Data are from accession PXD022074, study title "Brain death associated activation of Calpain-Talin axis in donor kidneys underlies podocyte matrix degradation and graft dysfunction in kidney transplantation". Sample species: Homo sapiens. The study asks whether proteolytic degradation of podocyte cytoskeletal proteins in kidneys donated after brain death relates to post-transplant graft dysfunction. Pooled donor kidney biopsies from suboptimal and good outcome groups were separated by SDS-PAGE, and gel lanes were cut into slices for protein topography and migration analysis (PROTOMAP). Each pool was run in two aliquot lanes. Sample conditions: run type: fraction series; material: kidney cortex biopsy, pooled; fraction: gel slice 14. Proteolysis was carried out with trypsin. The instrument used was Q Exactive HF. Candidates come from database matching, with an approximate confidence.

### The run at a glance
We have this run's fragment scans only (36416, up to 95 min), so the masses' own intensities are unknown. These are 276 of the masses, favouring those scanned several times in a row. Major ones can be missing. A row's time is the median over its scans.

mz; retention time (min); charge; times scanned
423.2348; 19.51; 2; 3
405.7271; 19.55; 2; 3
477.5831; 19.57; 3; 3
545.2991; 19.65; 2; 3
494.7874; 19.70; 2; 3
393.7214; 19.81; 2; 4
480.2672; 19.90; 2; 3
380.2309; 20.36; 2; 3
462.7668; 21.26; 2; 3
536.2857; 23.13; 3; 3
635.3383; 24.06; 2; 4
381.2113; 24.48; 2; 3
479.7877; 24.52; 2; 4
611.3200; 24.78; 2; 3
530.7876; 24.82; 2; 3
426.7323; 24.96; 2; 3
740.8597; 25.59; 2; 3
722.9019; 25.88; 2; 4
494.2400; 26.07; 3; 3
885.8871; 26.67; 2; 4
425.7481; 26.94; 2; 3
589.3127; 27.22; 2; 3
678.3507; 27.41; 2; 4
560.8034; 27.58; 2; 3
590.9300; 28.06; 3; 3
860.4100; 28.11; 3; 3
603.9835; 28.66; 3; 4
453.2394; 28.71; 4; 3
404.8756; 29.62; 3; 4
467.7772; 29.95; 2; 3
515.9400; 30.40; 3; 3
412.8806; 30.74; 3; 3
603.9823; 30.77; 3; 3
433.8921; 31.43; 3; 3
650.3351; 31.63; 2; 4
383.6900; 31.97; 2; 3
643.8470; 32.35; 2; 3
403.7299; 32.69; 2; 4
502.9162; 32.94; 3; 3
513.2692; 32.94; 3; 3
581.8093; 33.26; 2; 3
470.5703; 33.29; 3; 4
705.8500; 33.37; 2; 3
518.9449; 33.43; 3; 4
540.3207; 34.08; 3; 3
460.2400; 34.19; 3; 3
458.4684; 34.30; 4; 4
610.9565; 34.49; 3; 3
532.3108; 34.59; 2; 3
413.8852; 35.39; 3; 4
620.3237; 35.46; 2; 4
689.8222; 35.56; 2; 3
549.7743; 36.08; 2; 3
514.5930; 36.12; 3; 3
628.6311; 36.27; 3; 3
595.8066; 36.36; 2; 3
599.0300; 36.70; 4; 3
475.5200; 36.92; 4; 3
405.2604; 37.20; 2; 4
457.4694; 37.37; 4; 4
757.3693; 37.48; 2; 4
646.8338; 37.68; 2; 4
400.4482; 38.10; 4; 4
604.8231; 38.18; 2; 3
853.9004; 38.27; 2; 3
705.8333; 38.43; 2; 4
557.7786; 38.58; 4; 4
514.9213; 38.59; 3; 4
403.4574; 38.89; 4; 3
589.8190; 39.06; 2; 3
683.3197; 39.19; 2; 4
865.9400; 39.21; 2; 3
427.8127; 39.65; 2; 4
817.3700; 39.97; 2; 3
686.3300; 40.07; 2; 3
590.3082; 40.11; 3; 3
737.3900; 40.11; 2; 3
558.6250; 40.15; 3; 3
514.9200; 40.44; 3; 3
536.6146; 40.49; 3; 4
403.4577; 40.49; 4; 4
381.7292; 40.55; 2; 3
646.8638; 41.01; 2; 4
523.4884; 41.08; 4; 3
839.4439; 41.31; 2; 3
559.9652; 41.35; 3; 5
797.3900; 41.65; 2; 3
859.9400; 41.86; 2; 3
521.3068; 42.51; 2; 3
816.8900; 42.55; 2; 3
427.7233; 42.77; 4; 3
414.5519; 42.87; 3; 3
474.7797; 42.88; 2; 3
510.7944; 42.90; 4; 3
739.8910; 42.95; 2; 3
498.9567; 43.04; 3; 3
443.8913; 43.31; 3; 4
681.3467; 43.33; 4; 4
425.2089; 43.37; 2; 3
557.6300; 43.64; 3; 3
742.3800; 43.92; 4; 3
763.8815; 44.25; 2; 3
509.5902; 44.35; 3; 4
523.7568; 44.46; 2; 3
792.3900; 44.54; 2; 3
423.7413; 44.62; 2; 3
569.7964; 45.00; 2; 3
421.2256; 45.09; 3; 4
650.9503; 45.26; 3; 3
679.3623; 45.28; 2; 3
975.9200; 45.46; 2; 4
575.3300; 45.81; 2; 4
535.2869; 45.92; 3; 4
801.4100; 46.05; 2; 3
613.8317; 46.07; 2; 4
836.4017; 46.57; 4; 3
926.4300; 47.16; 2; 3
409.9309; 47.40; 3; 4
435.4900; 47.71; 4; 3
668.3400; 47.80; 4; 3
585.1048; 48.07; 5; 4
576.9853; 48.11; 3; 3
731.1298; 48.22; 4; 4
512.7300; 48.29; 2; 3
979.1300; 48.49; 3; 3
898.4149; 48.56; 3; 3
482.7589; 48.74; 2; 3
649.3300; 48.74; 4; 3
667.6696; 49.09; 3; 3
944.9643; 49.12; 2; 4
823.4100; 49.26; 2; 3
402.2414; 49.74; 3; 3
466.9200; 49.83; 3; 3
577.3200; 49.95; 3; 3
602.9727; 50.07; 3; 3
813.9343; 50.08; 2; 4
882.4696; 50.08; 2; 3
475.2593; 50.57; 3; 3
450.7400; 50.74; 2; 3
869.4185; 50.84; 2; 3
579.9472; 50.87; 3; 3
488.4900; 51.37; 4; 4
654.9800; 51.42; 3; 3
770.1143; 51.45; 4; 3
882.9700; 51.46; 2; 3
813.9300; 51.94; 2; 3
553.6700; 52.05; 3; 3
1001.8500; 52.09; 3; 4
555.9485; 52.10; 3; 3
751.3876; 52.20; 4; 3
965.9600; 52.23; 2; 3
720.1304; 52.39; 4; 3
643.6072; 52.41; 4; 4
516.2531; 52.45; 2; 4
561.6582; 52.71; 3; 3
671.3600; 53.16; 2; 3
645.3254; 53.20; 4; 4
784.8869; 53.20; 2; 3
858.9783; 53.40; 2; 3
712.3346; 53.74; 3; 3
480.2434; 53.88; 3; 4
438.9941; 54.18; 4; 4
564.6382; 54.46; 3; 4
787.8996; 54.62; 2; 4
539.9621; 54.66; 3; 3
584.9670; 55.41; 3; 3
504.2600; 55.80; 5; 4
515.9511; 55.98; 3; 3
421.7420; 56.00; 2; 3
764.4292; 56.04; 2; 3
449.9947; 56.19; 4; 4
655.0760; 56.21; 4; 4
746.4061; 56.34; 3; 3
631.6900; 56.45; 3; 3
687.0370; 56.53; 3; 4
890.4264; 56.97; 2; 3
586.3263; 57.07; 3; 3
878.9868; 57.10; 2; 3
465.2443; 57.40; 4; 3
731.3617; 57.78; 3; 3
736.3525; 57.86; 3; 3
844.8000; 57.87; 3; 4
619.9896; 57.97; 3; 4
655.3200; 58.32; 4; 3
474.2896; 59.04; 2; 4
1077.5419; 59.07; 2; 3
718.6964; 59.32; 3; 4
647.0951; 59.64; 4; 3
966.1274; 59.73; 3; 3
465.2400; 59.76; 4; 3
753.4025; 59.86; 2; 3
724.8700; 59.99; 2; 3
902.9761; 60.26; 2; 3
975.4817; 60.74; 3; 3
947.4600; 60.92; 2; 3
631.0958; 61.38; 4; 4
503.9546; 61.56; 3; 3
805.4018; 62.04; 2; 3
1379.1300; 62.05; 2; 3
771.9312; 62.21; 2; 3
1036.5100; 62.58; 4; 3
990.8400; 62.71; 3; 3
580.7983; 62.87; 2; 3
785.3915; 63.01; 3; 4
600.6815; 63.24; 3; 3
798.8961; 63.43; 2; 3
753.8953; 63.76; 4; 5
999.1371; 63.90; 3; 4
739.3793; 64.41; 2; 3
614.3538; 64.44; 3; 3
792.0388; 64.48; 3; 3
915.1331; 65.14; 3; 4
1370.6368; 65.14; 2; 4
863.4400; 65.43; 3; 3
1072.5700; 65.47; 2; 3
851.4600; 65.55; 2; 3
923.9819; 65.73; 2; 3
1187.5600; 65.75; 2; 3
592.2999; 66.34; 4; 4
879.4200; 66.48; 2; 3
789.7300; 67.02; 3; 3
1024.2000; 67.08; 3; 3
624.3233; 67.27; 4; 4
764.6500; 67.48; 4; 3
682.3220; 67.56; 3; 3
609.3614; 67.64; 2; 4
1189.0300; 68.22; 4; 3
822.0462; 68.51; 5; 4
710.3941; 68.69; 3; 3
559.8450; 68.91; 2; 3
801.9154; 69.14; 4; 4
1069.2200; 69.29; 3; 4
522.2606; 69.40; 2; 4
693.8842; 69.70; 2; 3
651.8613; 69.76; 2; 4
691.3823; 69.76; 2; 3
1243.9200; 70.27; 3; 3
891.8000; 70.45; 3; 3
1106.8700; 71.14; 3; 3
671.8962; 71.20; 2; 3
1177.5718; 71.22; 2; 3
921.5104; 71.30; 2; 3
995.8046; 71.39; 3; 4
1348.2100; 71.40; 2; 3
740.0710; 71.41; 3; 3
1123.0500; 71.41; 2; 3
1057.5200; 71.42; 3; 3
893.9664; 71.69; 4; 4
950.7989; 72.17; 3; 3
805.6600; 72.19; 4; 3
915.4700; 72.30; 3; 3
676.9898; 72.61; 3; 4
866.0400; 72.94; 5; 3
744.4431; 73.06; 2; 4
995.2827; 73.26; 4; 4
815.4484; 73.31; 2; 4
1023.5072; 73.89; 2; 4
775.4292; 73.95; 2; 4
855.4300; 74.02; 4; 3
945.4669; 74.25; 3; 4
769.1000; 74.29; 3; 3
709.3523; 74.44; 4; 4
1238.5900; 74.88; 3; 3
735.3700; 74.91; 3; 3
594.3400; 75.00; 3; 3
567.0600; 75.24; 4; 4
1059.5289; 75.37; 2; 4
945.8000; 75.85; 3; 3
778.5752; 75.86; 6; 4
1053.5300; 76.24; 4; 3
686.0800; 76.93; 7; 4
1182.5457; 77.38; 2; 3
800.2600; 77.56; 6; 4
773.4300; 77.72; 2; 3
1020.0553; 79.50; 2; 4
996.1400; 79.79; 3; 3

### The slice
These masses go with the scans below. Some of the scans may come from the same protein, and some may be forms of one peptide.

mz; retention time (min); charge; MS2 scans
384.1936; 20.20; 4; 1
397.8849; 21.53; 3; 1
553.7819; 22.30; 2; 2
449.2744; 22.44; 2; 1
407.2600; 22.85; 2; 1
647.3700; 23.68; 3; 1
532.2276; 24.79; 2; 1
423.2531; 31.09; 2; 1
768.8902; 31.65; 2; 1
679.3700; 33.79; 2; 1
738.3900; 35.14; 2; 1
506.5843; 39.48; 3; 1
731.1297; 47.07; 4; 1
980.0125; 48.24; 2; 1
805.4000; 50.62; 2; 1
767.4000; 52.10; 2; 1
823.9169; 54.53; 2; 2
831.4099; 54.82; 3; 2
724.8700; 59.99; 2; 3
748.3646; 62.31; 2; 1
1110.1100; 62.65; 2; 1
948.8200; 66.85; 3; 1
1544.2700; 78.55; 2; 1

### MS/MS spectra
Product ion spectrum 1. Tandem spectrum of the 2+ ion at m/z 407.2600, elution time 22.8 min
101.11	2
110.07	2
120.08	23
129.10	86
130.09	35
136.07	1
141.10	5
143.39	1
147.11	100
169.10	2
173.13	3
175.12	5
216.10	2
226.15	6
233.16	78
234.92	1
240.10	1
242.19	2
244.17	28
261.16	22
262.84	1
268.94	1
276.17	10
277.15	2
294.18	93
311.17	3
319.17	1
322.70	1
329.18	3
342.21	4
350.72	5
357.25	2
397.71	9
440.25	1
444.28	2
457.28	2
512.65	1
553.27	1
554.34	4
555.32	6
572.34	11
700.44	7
Ranking:
#1 LKQSLPK (confidence 0.90)
Fragment matches: 147.11 = y1 | 244.17 = y2 | 357.25 = y3 | 444.28 = y4 | 572.34 = y5 | 700.44 = y6 | 350.72 = y6^2 | 242.19 = b2 | 457.28 = b4 | 129.10 = y1-H2O | 130.09 = y1-NH3 | 226.15 = y2-H2O | 555.32 = y5-NH3 | 342.21 = y6-NH3^2 | 440.25 = b4-NH3 | 311.17 = internal-QSL-H2O | 329.18 = internal-QSL | 101.11 = imm(K)

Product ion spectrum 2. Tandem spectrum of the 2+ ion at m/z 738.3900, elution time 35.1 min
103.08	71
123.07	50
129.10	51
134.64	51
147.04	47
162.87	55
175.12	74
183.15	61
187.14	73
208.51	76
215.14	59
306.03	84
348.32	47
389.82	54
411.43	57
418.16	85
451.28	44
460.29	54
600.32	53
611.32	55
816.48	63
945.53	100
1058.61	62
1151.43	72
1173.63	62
Ranking:
#1 SSQDLEEKVAITR (confidence 0.99)
Fragment matches: 175.12 = y1 | 460.29 = y4 | 816.48 = y7 | 945.53 = y8 | 1058.61 = y9 | 1173.63 = y10 | 418.16 = b4

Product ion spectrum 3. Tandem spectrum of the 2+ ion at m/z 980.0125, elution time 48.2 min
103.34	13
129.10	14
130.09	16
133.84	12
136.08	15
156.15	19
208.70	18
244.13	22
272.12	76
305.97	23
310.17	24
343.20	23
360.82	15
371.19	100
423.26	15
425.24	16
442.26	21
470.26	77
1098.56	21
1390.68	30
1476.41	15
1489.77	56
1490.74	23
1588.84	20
Ranking:
#1 N[+0.9840]GVVVVATSNRPPEDLYK (confidence 0.85)
Fragment matches: 310.17 = y2 | 423.26 = y3 | 1390.68 = y12 | 1489.77 = y13 | 1588.84 = y14 | 272.12 = b3 | 371.19 = b4 | 470.26 = b5 | 129.10 = y1-H2O | 130.09 = y1-NH3 | 244.13 = a3 | 343.20 = a4 | 442.26 = a5 | 136.08 = imm(Y)

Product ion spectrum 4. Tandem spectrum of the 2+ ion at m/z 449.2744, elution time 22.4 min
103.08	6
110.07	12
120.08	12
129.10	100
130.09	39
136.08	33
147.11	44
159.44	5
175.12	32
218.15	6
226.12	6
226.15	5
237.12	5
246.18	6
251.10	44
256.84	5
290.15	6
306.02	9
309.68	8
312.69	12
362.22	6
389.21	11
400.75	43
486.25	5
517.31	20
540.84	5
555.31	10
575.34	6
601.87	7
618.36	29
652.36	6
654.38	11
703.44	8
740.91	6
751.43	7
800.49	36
Ranking: no confident match

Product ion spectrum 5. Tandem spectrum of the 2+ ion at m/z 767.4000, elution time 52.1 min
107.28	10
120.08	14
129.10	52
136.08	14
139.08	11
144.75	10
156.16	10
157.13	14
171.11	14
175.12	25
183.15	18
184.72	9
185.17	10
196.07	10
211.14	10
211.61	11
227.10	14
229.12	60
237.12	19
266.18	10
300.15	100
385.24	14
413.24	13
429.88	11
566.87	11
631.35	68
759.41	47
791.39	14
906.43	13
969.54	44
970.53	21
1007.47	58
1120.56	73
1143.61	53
Ranking:
#1 LDAILTDMEEKVR at M+1 (confidence 0.99)
Fragment matches: 175.12 = y1 | 791.39 = y6 | 906.43 = y7 | 1007.47 = y8 | 1120.56 = y9 | 229.12 = b2 | 300.15 = b3 | 413.24 = b4 | 385.24 = a4

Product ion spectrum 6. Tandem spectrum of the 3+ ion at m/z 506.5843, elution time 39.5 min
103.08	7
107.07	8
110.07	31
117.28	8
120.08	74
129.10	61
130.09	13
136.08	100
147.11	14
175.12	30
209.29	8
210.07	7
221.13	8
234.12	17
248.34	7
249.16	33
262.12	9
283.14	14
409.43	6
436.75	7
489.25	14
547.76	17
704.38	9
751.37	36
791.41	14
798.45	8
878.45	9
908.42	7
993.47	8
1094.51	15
Ranking:
#1 IYFTDSSSKWQR (confidence 0.99)
Fragment matches: 175.12 = y1 | 489.25 = y3 | 704.38 = y5 | 791.41 = y6 | 878.45 = y7 | 993.47 = y8 | 1094.51 = y9 | 547.76 = y9^2 | 249.16 = a2 | 120.08 = imm(F) | 136.08 = imm(Y)

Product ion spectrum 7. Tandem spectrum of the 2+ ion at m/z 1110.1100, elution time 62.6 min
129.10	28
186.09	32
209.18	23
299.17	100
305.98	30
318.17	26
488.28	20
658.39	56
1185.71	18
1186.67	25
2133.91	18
Ranking:
#1 NAIIDDYKVTSQVLGLGINGK at M+1 (confidence 0.90)
Fragment matches: 318.17 = y3 | 488.28 = y5 | 658.39 = y7 | 1186.67 = y12 | 186.09 = b2 | 299.17 = b3 | 129.10 = y1-H2O

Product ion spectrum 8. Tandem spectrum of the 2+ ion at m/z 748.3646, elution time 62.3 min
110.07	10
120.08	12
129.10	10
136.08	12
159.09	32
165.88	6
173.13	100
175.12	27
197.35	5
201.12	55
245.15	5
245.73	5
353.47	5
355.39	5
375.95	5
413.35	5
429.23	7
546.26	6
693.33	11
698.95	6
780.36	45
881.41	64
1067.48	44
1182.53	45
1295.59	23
Ranking:
#1 SILDWTSFNQER (confidence 0.99)
Fragment matches: 175.12 = y1 | 546.26 = y4 | 693.33 = y5 | 780.36 = y6 | 881.41 = y7 | 1067.48 = y8 | 1182.53 = y9 | 1295.59 = y10 | 201.12 = b2 | 429.23 = b4 | 173.13 = a2 | 120.08 = imm(F) | 159.09 = imm(W)

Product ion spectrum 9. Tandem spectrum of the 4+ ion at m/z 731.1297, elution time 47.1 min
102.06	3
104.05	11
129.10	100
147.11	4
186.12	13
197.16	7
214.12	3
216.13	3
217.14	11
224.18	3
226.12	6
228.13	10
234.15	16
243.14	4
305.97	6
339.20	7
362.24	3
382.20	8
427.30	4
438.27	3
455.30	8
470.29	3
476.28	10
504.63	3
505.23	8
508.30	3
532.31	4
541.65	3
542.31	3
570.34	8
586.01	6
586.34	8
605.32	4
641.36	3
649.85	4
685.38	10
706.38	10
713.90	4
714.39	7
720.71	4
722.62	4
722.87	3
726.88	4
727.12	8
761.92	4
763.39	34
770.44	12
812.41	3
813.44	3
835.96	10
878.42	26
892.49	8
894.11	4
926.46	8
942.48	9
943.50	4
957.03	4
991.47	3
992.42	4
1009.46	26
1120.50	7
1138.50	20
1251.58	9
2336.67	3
Ranking:
#1 DLIKLFAC[+57.0215]YNDGVINLLEKFFEMK at M+1 (confidence 0.40)
#2 DLIKLFAC[+57.0215]YN[+0.9840]DGVINLLEKFFEMK (confidence 0.20)
Fragment matches (top candidate): 147.11 = y1 | 649.85 = y10^2 | 706.38 = y11^2 | 470.29 = b4 | 129.10 = y1-H2O | 812.41 = y6-NH3 | 943.50 = b8-H2O | 102.06 = imm(E) | 104.05 = imm(M)

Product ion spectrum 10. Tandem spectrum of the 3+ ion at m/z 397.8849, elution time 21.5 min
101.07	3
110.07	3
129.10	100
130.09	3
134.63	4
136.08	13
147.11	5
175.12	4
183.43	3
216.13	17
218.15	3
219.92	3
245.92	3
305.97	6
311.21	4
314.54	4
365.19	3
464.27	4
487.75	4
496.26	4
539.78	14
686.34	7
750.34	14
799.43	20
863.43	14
Ranking:
#1 ISKLEQQM[+15.9949]AK (confidence 0.99)
Fragment matches: 147.11 = y1 | 218.15 = y2 | 365.19 = y3 | 750.34 = y6 | 863.43 = y7 | 496.26 = y8^2 | 539.78 = y9^2 | 487.75 = b8^2 | 129.10 = y1-H2O | 130.09 = y1-NH3 | 686.34 = y6-CH4SO | 799.43 = y7-CH4SO | 464.27 = y8-CH4SO^2 | 311.21 = b3-H2O | 101.07 = imm(Q)

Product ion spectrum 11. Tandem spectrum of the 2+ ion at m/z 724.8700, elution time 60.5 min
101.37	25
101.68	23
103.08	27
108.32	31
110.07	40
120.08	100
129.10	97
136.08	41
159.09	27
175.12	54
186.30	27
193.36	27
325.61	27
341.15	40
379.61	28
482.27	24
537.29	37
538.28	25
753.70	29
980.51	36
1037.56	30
Ranking: not identified

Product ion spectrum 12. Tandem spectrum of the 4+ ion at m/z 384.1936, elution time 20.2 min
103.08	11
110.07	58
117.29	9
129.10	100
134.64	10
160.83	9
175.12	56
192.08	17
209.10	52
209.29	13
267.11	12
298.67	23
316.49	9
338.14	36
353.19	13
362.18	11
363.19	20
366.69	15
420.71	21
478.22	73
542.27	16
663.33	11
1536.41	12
Ranking:
#1 AHELKDDEHQRR (confidence 0.99)
Fragment matches: 175.12 = y1 | 298.67 = y4^2 | 363.19 = y5^2 | 420.71 = y6^2 | 478.22 = y7^2 | 542.27 = y8^2 | 663.33 = y10^2 | 209.10 = b2 | 338.14 = b3 | 267.11 = internal-HE | 110.07 = imm(H)

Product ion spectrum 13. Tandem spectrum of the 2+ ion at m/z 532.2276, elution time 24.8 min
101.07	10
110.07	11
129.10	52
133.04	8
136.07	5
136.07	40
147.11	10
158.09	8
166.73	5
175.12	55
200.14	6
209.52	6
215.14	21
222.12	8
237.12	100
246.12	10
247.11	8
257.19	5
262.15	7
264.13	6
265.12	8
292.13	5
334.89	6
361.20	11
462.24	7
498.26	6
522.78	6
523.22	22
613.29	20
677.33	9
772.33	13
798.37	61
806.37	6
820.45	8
Ranking:
#1 QYC[+57.0215]NHWR (confidence 0.90)
Fragment matches: 175.12 = y1 | 361.20 = y2 | 498.26 = y3 | 772.33 = y5 | 292.13 = b2 | 158.09 = y1-NH3 | 101.07 = a1 | 264.13 = a2 | 523.22 = precursor-H2O^2 | 110.07 = imm(H) | 133.04 = imm(C(cam)) | 136.07 = imm(Y)

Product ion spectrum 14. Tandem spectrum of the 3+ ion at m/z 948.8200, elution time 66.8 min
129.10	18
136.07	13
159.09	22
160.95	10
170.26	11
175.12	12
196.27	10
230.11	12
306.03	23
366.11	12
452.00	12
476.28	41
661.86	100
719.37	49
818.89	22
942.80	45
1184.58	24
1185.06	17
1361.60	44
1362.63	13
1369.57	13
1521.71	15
Ranking:
#1 RDYLLLVMEGTDDGRLLEYDTVTR at M+1 (confidence 0.60)
Fragment matches: 175.12 = y1 | 476.28 = y4 | 661.86 = y11^2 | 719.37 = y12^2 | 1521.71 = b13 | 1184.58 = b20^2 | 818.89 = y14-NH3^2 | 942.80 = precursor-NH3^3 | 136.07 = imm(Y)

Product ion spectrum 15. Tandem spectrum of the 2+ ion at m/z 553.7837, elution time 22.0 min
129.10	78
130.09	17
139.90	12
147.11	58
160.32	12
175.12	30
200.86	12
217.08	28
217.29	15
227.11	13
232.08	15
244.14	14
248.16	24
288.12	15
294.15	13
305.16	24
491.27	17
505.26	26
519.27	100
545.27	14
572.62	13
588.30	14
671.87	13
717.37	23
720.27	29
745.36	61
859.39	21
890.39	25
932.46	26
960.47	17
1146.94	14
Ranking:
#1 SRFQPENTK (confidence 0.99)
Fragment matches: 147.11 = y1 | 248.16 = y2 | 588.30 = y5 | 244.14 = b2 | 519.27 = b4 | 745.36 = b6 | 129.10 = y1-H2O | 130.09 = y1-NH3 | 491.27 = a4 | 717.37 = a6 | 545.27 = precursor-NH3^2

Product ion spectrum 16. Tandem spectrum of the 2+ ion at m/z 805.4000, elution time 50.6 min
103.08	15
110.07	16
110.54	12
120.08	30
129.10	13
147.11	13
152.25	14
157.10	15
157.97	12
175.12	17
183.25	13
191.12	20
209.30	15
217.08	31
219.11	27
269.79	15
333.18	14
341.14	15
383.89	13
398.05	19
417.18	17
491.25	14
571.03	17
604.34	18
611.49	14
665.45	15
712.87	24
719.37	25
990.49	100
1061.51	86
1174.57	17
Ranking: unidentified

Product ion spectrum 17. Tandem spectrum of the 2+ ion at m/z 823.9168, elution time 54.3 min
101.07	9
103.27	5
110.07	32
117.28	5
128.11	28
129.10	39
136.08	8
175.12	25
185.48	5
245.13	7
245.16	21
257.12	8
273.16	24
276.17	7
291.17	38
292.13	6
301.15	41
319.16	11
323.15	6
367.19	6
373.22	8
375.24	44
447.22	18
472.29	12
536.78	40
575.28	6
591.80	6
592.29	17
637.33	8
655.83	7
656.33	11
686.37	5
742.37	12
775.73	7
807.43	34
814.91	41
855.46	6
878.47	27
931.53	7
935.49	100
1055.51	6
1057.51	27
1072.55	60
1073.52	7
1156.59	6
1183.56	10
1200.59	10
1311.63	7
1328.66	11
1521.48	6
Ranking:
#1 [+42.0106]-LYQQHGAGLFDVTR (confidence 0.85)
Fragment matches: 175.12 = y1 | 276.17 = y2 | 375.24 = y3 | 637.33 = y5 | 807.43 = y7 | 878.47 = y8 | 935.49 = y9 | 1072.55 = y10 | 536.78 = y10^2 | 1328.66 = y12 | 319.16 = b2 | 447.22 = b3 | 575.28 = b4 | 1055.51 = y10-NH3 | 1183.56 = y11-NH3 | 591.80 = y11-H2O^2 | 592.29 = y11-NH3^2 | 1311.63 = y12-NH3 | 655.83 = y12-H2O^2 | 656.33 = y12-NH3^2 | 301.15 = b2-H2O | 128.11 = a1 | 291.17 = a2 | 814.91 = precursor-H2O^2 | 257.12 = internal-QQ | 292.13 = internal-YQ | 101.07 = imm(Q) | 110.07 = imm(H) | 136.08 = imm(Y)

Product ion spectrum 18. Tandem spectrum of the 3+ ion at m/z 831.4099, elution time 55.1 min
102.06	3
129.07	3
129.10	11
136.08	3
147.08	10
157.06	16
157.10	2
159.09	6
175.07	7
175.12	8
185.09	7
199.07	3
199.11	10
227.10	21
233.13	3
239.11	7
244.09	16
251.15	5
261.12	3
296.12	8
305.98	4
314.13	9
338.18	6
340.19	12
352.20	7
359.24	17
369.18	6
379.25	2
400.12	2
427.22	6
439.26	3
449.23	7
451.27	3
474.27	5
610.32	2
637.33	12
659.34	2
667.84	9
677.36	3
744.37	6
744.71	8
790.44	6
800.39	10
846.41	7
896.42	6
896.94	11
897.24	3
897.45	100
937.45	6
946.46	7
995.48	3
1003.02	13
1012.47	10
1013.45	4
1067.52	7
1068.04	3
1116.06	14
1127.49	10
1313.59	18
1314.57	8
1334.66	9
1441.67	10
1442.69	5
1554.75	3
Ranking:
#1 SSSPELVTHLKWDDPYYDIAR (confidence 0.99)
Fragment matches: 175.12 = y1 | 359.24 = y3 | 474.27 = y4 | 637.33 = y5 | 800.39 = y6 | 897.45 = y7 | 449.23 = y7^2 | 1012.47 = y8 | 1127.49 = y9 | 1313.59 = y10 | 1441.67 = y11 | 1554.75 = y12 | 846.41 = y13^2 | 896.94 = y14^2 | 946.46 = y15^2 | 1003.02 = y16^2 | 1067.52 = y17^2 | 1116.06 = y18^2 | 744.37 = y18^3 | 175.07 = b2 | 937.45 = y15-H2O^2 | 157.06 = b2-H2O | 244.09 = b3-H2O | 147.08 = a2 | 157.10 = internal-SP-CO | 185.09 = internal-SP | 199.11 = internal-PE-CO | 227.10 = internal-PE | 233.13 = internal-PY-CO | 239.11 = internal-TH | 251.15 = internal-HL | 261.12 = internal-PY | 296.12 = internal-SPE-H2O | 314.13 = internal-SPE | 338.18 = internal-VTH | 340.19 = internal-PEL | 352.20 = internal-THL | 379.25 = internal-HLK | 427.22 = internal-SPEL | 439.26 = internal-PELV | 451.27 = internal-LVTH | 677.36 = internal-PELVTH | 102.06 = imm(E) | 136.08 = imm(Y) | 159.09 = imm(W) | 744.71 = y18^3 M+1

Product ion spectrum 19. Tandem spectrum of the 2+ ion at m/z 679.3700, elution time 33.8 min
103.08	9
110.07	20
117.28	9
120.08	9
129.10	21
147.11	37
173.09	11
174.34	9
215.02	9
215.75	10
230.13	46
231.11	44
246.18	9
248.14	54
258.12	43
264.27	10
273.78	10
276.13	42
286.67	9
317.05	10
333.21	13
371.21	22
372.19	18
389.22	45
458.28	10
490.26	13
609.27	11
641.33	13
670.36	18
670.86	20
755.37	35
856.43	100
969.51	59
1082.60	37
Ranking:
#1 QFLLTNNGHSVK (confidence 0.90)
Fragment matches: 147.11 = y1 | 246.18 = y2 | 333.21 = y3 | 641.33 = y6 | 755.37 = y7 | 856.43 = y8 | 969.51 = y9 | 1082.60 = y10 | 276.13 = b2 | 389.22 = b3 | 129.10 = y1-H2O | 258.12 = b2-H2O | 371.21 = b3-H2O | 372.19 = b3-NH3 | 248.14 = a2 | 670.36 = precursor-H2O^2 | 110.07 = imm(H) | 120.08 = imm(F) | 670.86 = precursor-H2O^2 M+1

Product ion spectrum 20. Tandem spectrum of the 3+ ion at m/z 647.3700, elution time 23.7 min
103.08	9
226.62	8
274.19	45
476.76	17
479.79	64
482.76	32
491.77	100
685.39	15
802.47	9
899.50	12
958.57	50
Ranking: not identified

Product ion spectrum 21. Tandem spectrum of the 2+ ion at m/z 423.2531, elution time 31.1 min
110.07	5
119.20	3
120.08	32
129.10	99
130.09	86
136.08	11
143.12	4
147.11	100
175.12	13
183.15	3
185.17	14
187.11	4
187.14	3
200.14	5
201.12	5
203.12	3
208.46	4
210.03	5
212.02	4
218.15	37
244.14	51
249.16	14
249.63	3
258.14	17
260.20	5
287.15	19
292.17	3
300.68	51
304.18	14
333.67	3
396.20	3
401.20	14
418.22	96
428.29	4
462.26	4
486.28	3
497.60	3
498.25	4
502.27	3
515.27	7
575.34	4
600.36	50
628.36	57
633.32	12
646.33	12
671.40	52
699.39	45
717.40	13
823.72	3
Ranking:
#1 KKSHFAK (confidence 0.95)
Fragment matches: 147.11 = y1 | 218.15 = y2 | 717.40 = y6 | 628.36 = b5 | 699.39 = b6 | 129.10 = y1-H2O | 130.09 = y1-NH3 | 200.14 = y2-H2O | 201.12 = y2-NH3 | 600.36 = a5 | 671.40 = a6 | 110.07 = imm(H) | 120.08 = imm(F)

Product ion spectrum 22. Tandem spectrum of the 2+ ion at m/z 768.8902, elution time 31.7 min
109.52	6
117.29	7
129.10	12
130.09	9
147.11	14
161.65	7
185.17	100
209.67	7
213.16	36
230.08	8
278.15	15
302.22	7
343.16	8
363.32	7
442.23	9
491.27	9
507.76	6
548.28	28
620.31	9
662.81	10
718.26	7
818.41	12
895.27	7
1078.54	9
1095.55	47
Ranking:
#1 VINDPSYKENVMK (confidence 0.99)
Fragment matches: 147.11 = y1 | 278.15 = y2 | 491.27 = y4 | 620.31 = y5 | 1095.55 = y9 | 548.28 = y9^2 | 662.81 = y11^2 | 213.16 = b2 | 442.23 = b4 | 129.10 = y1-H2O | 130.09 = y1-NH3 | 1078.54 = y9-NH3 | 185.17 = a2 | 230.08 = internal-ND | 343.16 = internal-IND

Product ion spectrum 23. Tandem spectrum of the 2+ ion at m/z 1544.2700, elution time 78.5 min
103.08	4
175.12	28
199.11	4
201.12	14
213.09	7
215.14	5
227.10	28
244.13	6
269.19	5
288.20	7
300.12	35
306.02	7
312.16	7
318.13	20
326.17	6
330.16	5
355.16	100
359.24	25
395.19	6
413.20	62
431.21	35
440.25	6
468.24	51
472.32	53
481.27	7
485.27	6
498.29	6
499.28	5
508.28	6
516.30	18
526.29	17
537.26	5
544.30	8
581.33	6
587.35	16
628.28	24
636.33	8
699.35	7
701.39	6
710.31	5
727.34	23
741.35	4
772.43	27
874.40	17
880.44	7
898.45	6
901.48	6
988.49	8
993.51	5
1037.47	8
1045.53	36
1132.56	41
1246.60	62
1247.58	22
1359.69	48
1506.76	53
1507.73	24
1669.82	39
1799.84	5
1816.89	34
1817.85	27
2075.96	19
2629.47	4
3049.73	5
Ranking:
#1 LSETLPEQLC[+57.0215]VFYFLNSGSEANDLALR at M+1 (confidence 0.99)
Fragment matches: 175.12 = y1 | 288.20 = y2 | 359.24 = y3 | 472.32 = y4 | 587.35 = y5 | 701.39 = y6 | 772.43 = y7 | 901.48 = y8 | 988.49 = y9 | 1045.53 = y10 | 1132.56 = y11 | 1246.60 = y12 | 1359.69 = y13 | 1506.76 = y14 | 1669.82 = y15 | 1816.89 = y16 | 2075.96 = y18 | 201.12 = b2 | 330.16 = b3 | 431.21 = b4 | 544.30 = b5 | 898.45 = b8 | 1799.84 = y16-NH3 | 312.16 = b3-H2O | 413.20 = b4-H2O | 526.29 = b5-H2O | 880.44 = b8-H2O | 993.51 = b9-H2O | 516.30 = a5 | 199.11 = internal-PE-CO | 215.14 = internal-TL | 227.10 = internal-PE | 300.12 = internal-SET-H2O | 318.13 = internal-SET | 355.16 = internal-PEQ | 468.24 = internal-LPEQ | 628.28 = internal-PEQLC[+57.0215] | 727.34 = internal-PEQLC[+57.0215]V

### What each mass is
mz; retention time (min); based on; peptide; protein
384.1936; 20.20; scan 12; AHELKDDEHQRR; AFG1L
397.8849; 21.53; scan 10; ISKLEQQM[+15.9949]AK; CORO1C
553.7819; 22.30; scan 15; SRFQPENTK; SERPINE2
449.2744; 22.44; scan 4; unknown; -
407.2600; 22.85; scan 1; LKQSLPK; AFG1L
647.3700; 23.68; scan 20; unknown; -
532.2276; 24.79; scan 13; QYC[+57.0215]NHWR; GLA
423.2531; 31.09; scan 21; KKSHFAK; TTN
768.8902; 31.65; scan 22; VINDPSYKENVMK; UGT2B7 (or a close relative)
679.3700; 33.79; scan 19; QFLLTNNGHSVK; CA12
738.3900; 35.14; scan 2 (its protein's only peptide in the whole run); SSQDLEEKVAITR; OGDHL (rests on one peptide)
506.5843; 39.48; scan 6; IYFTDSSSKWQR; APMAP
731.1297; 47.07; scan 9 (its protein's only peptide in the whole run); DLIKLFAC[+57.0215]YNDGVINLLEKFFEMK at M+1 (only a guess); SNAP91, if the peptide is right (rests on one peptide)
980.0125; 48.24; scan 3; N[+0.9840]GVVVVATSNRPPEDLYK; AFG1L
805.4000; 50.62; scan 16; unknown; -
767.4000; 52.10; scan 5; LDAILTDMEEKVR at M+1; PHYKPL
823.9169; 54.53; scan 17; [+42.0106]-LYQQHGAGLFDVTR; TPP1
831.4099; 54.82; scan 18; SSSPELVTHLKWDDPYYDIAR; ARHGAP1
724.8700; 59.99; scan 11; unknown; -
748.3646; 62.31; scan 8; SILDWTSFNQER; GLA
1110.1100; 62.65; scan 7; NAIIDDYKVTSQVLGLGINGK at M+1; MAPKAPK2
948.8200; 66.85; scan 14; RDYLLLVMEGTDDGRLLEYDTVTR at M+1 (uncertain); APMAP, if the peptide is right
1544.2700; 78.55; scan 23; LSETLPEQLC[+57.0215]VFYFLNSGSEANDLALR at M+1; PHYKPL

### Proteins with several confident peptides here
- Scans 1, 3 and 12: 3 peptides of AFG1-like ATPase (AFG1L, Q8WV93). These scans cover residues 85-96, 177-183 and 236-253 of its 481 residues.
- Scans 5 and 23: 2 peptides of 5-phosphohydroxy-L-lysine phospho-lyase (PHYKPL, Q8IUZ5). These scans cover residues 96-122 and 429-441 of its 450 residues.
- Scans 8 and 13: 2 peptides of Alpha-galactosidase A (GLA, P06280). These scans cover residues 221-227 and 241-252 of its 429 residues.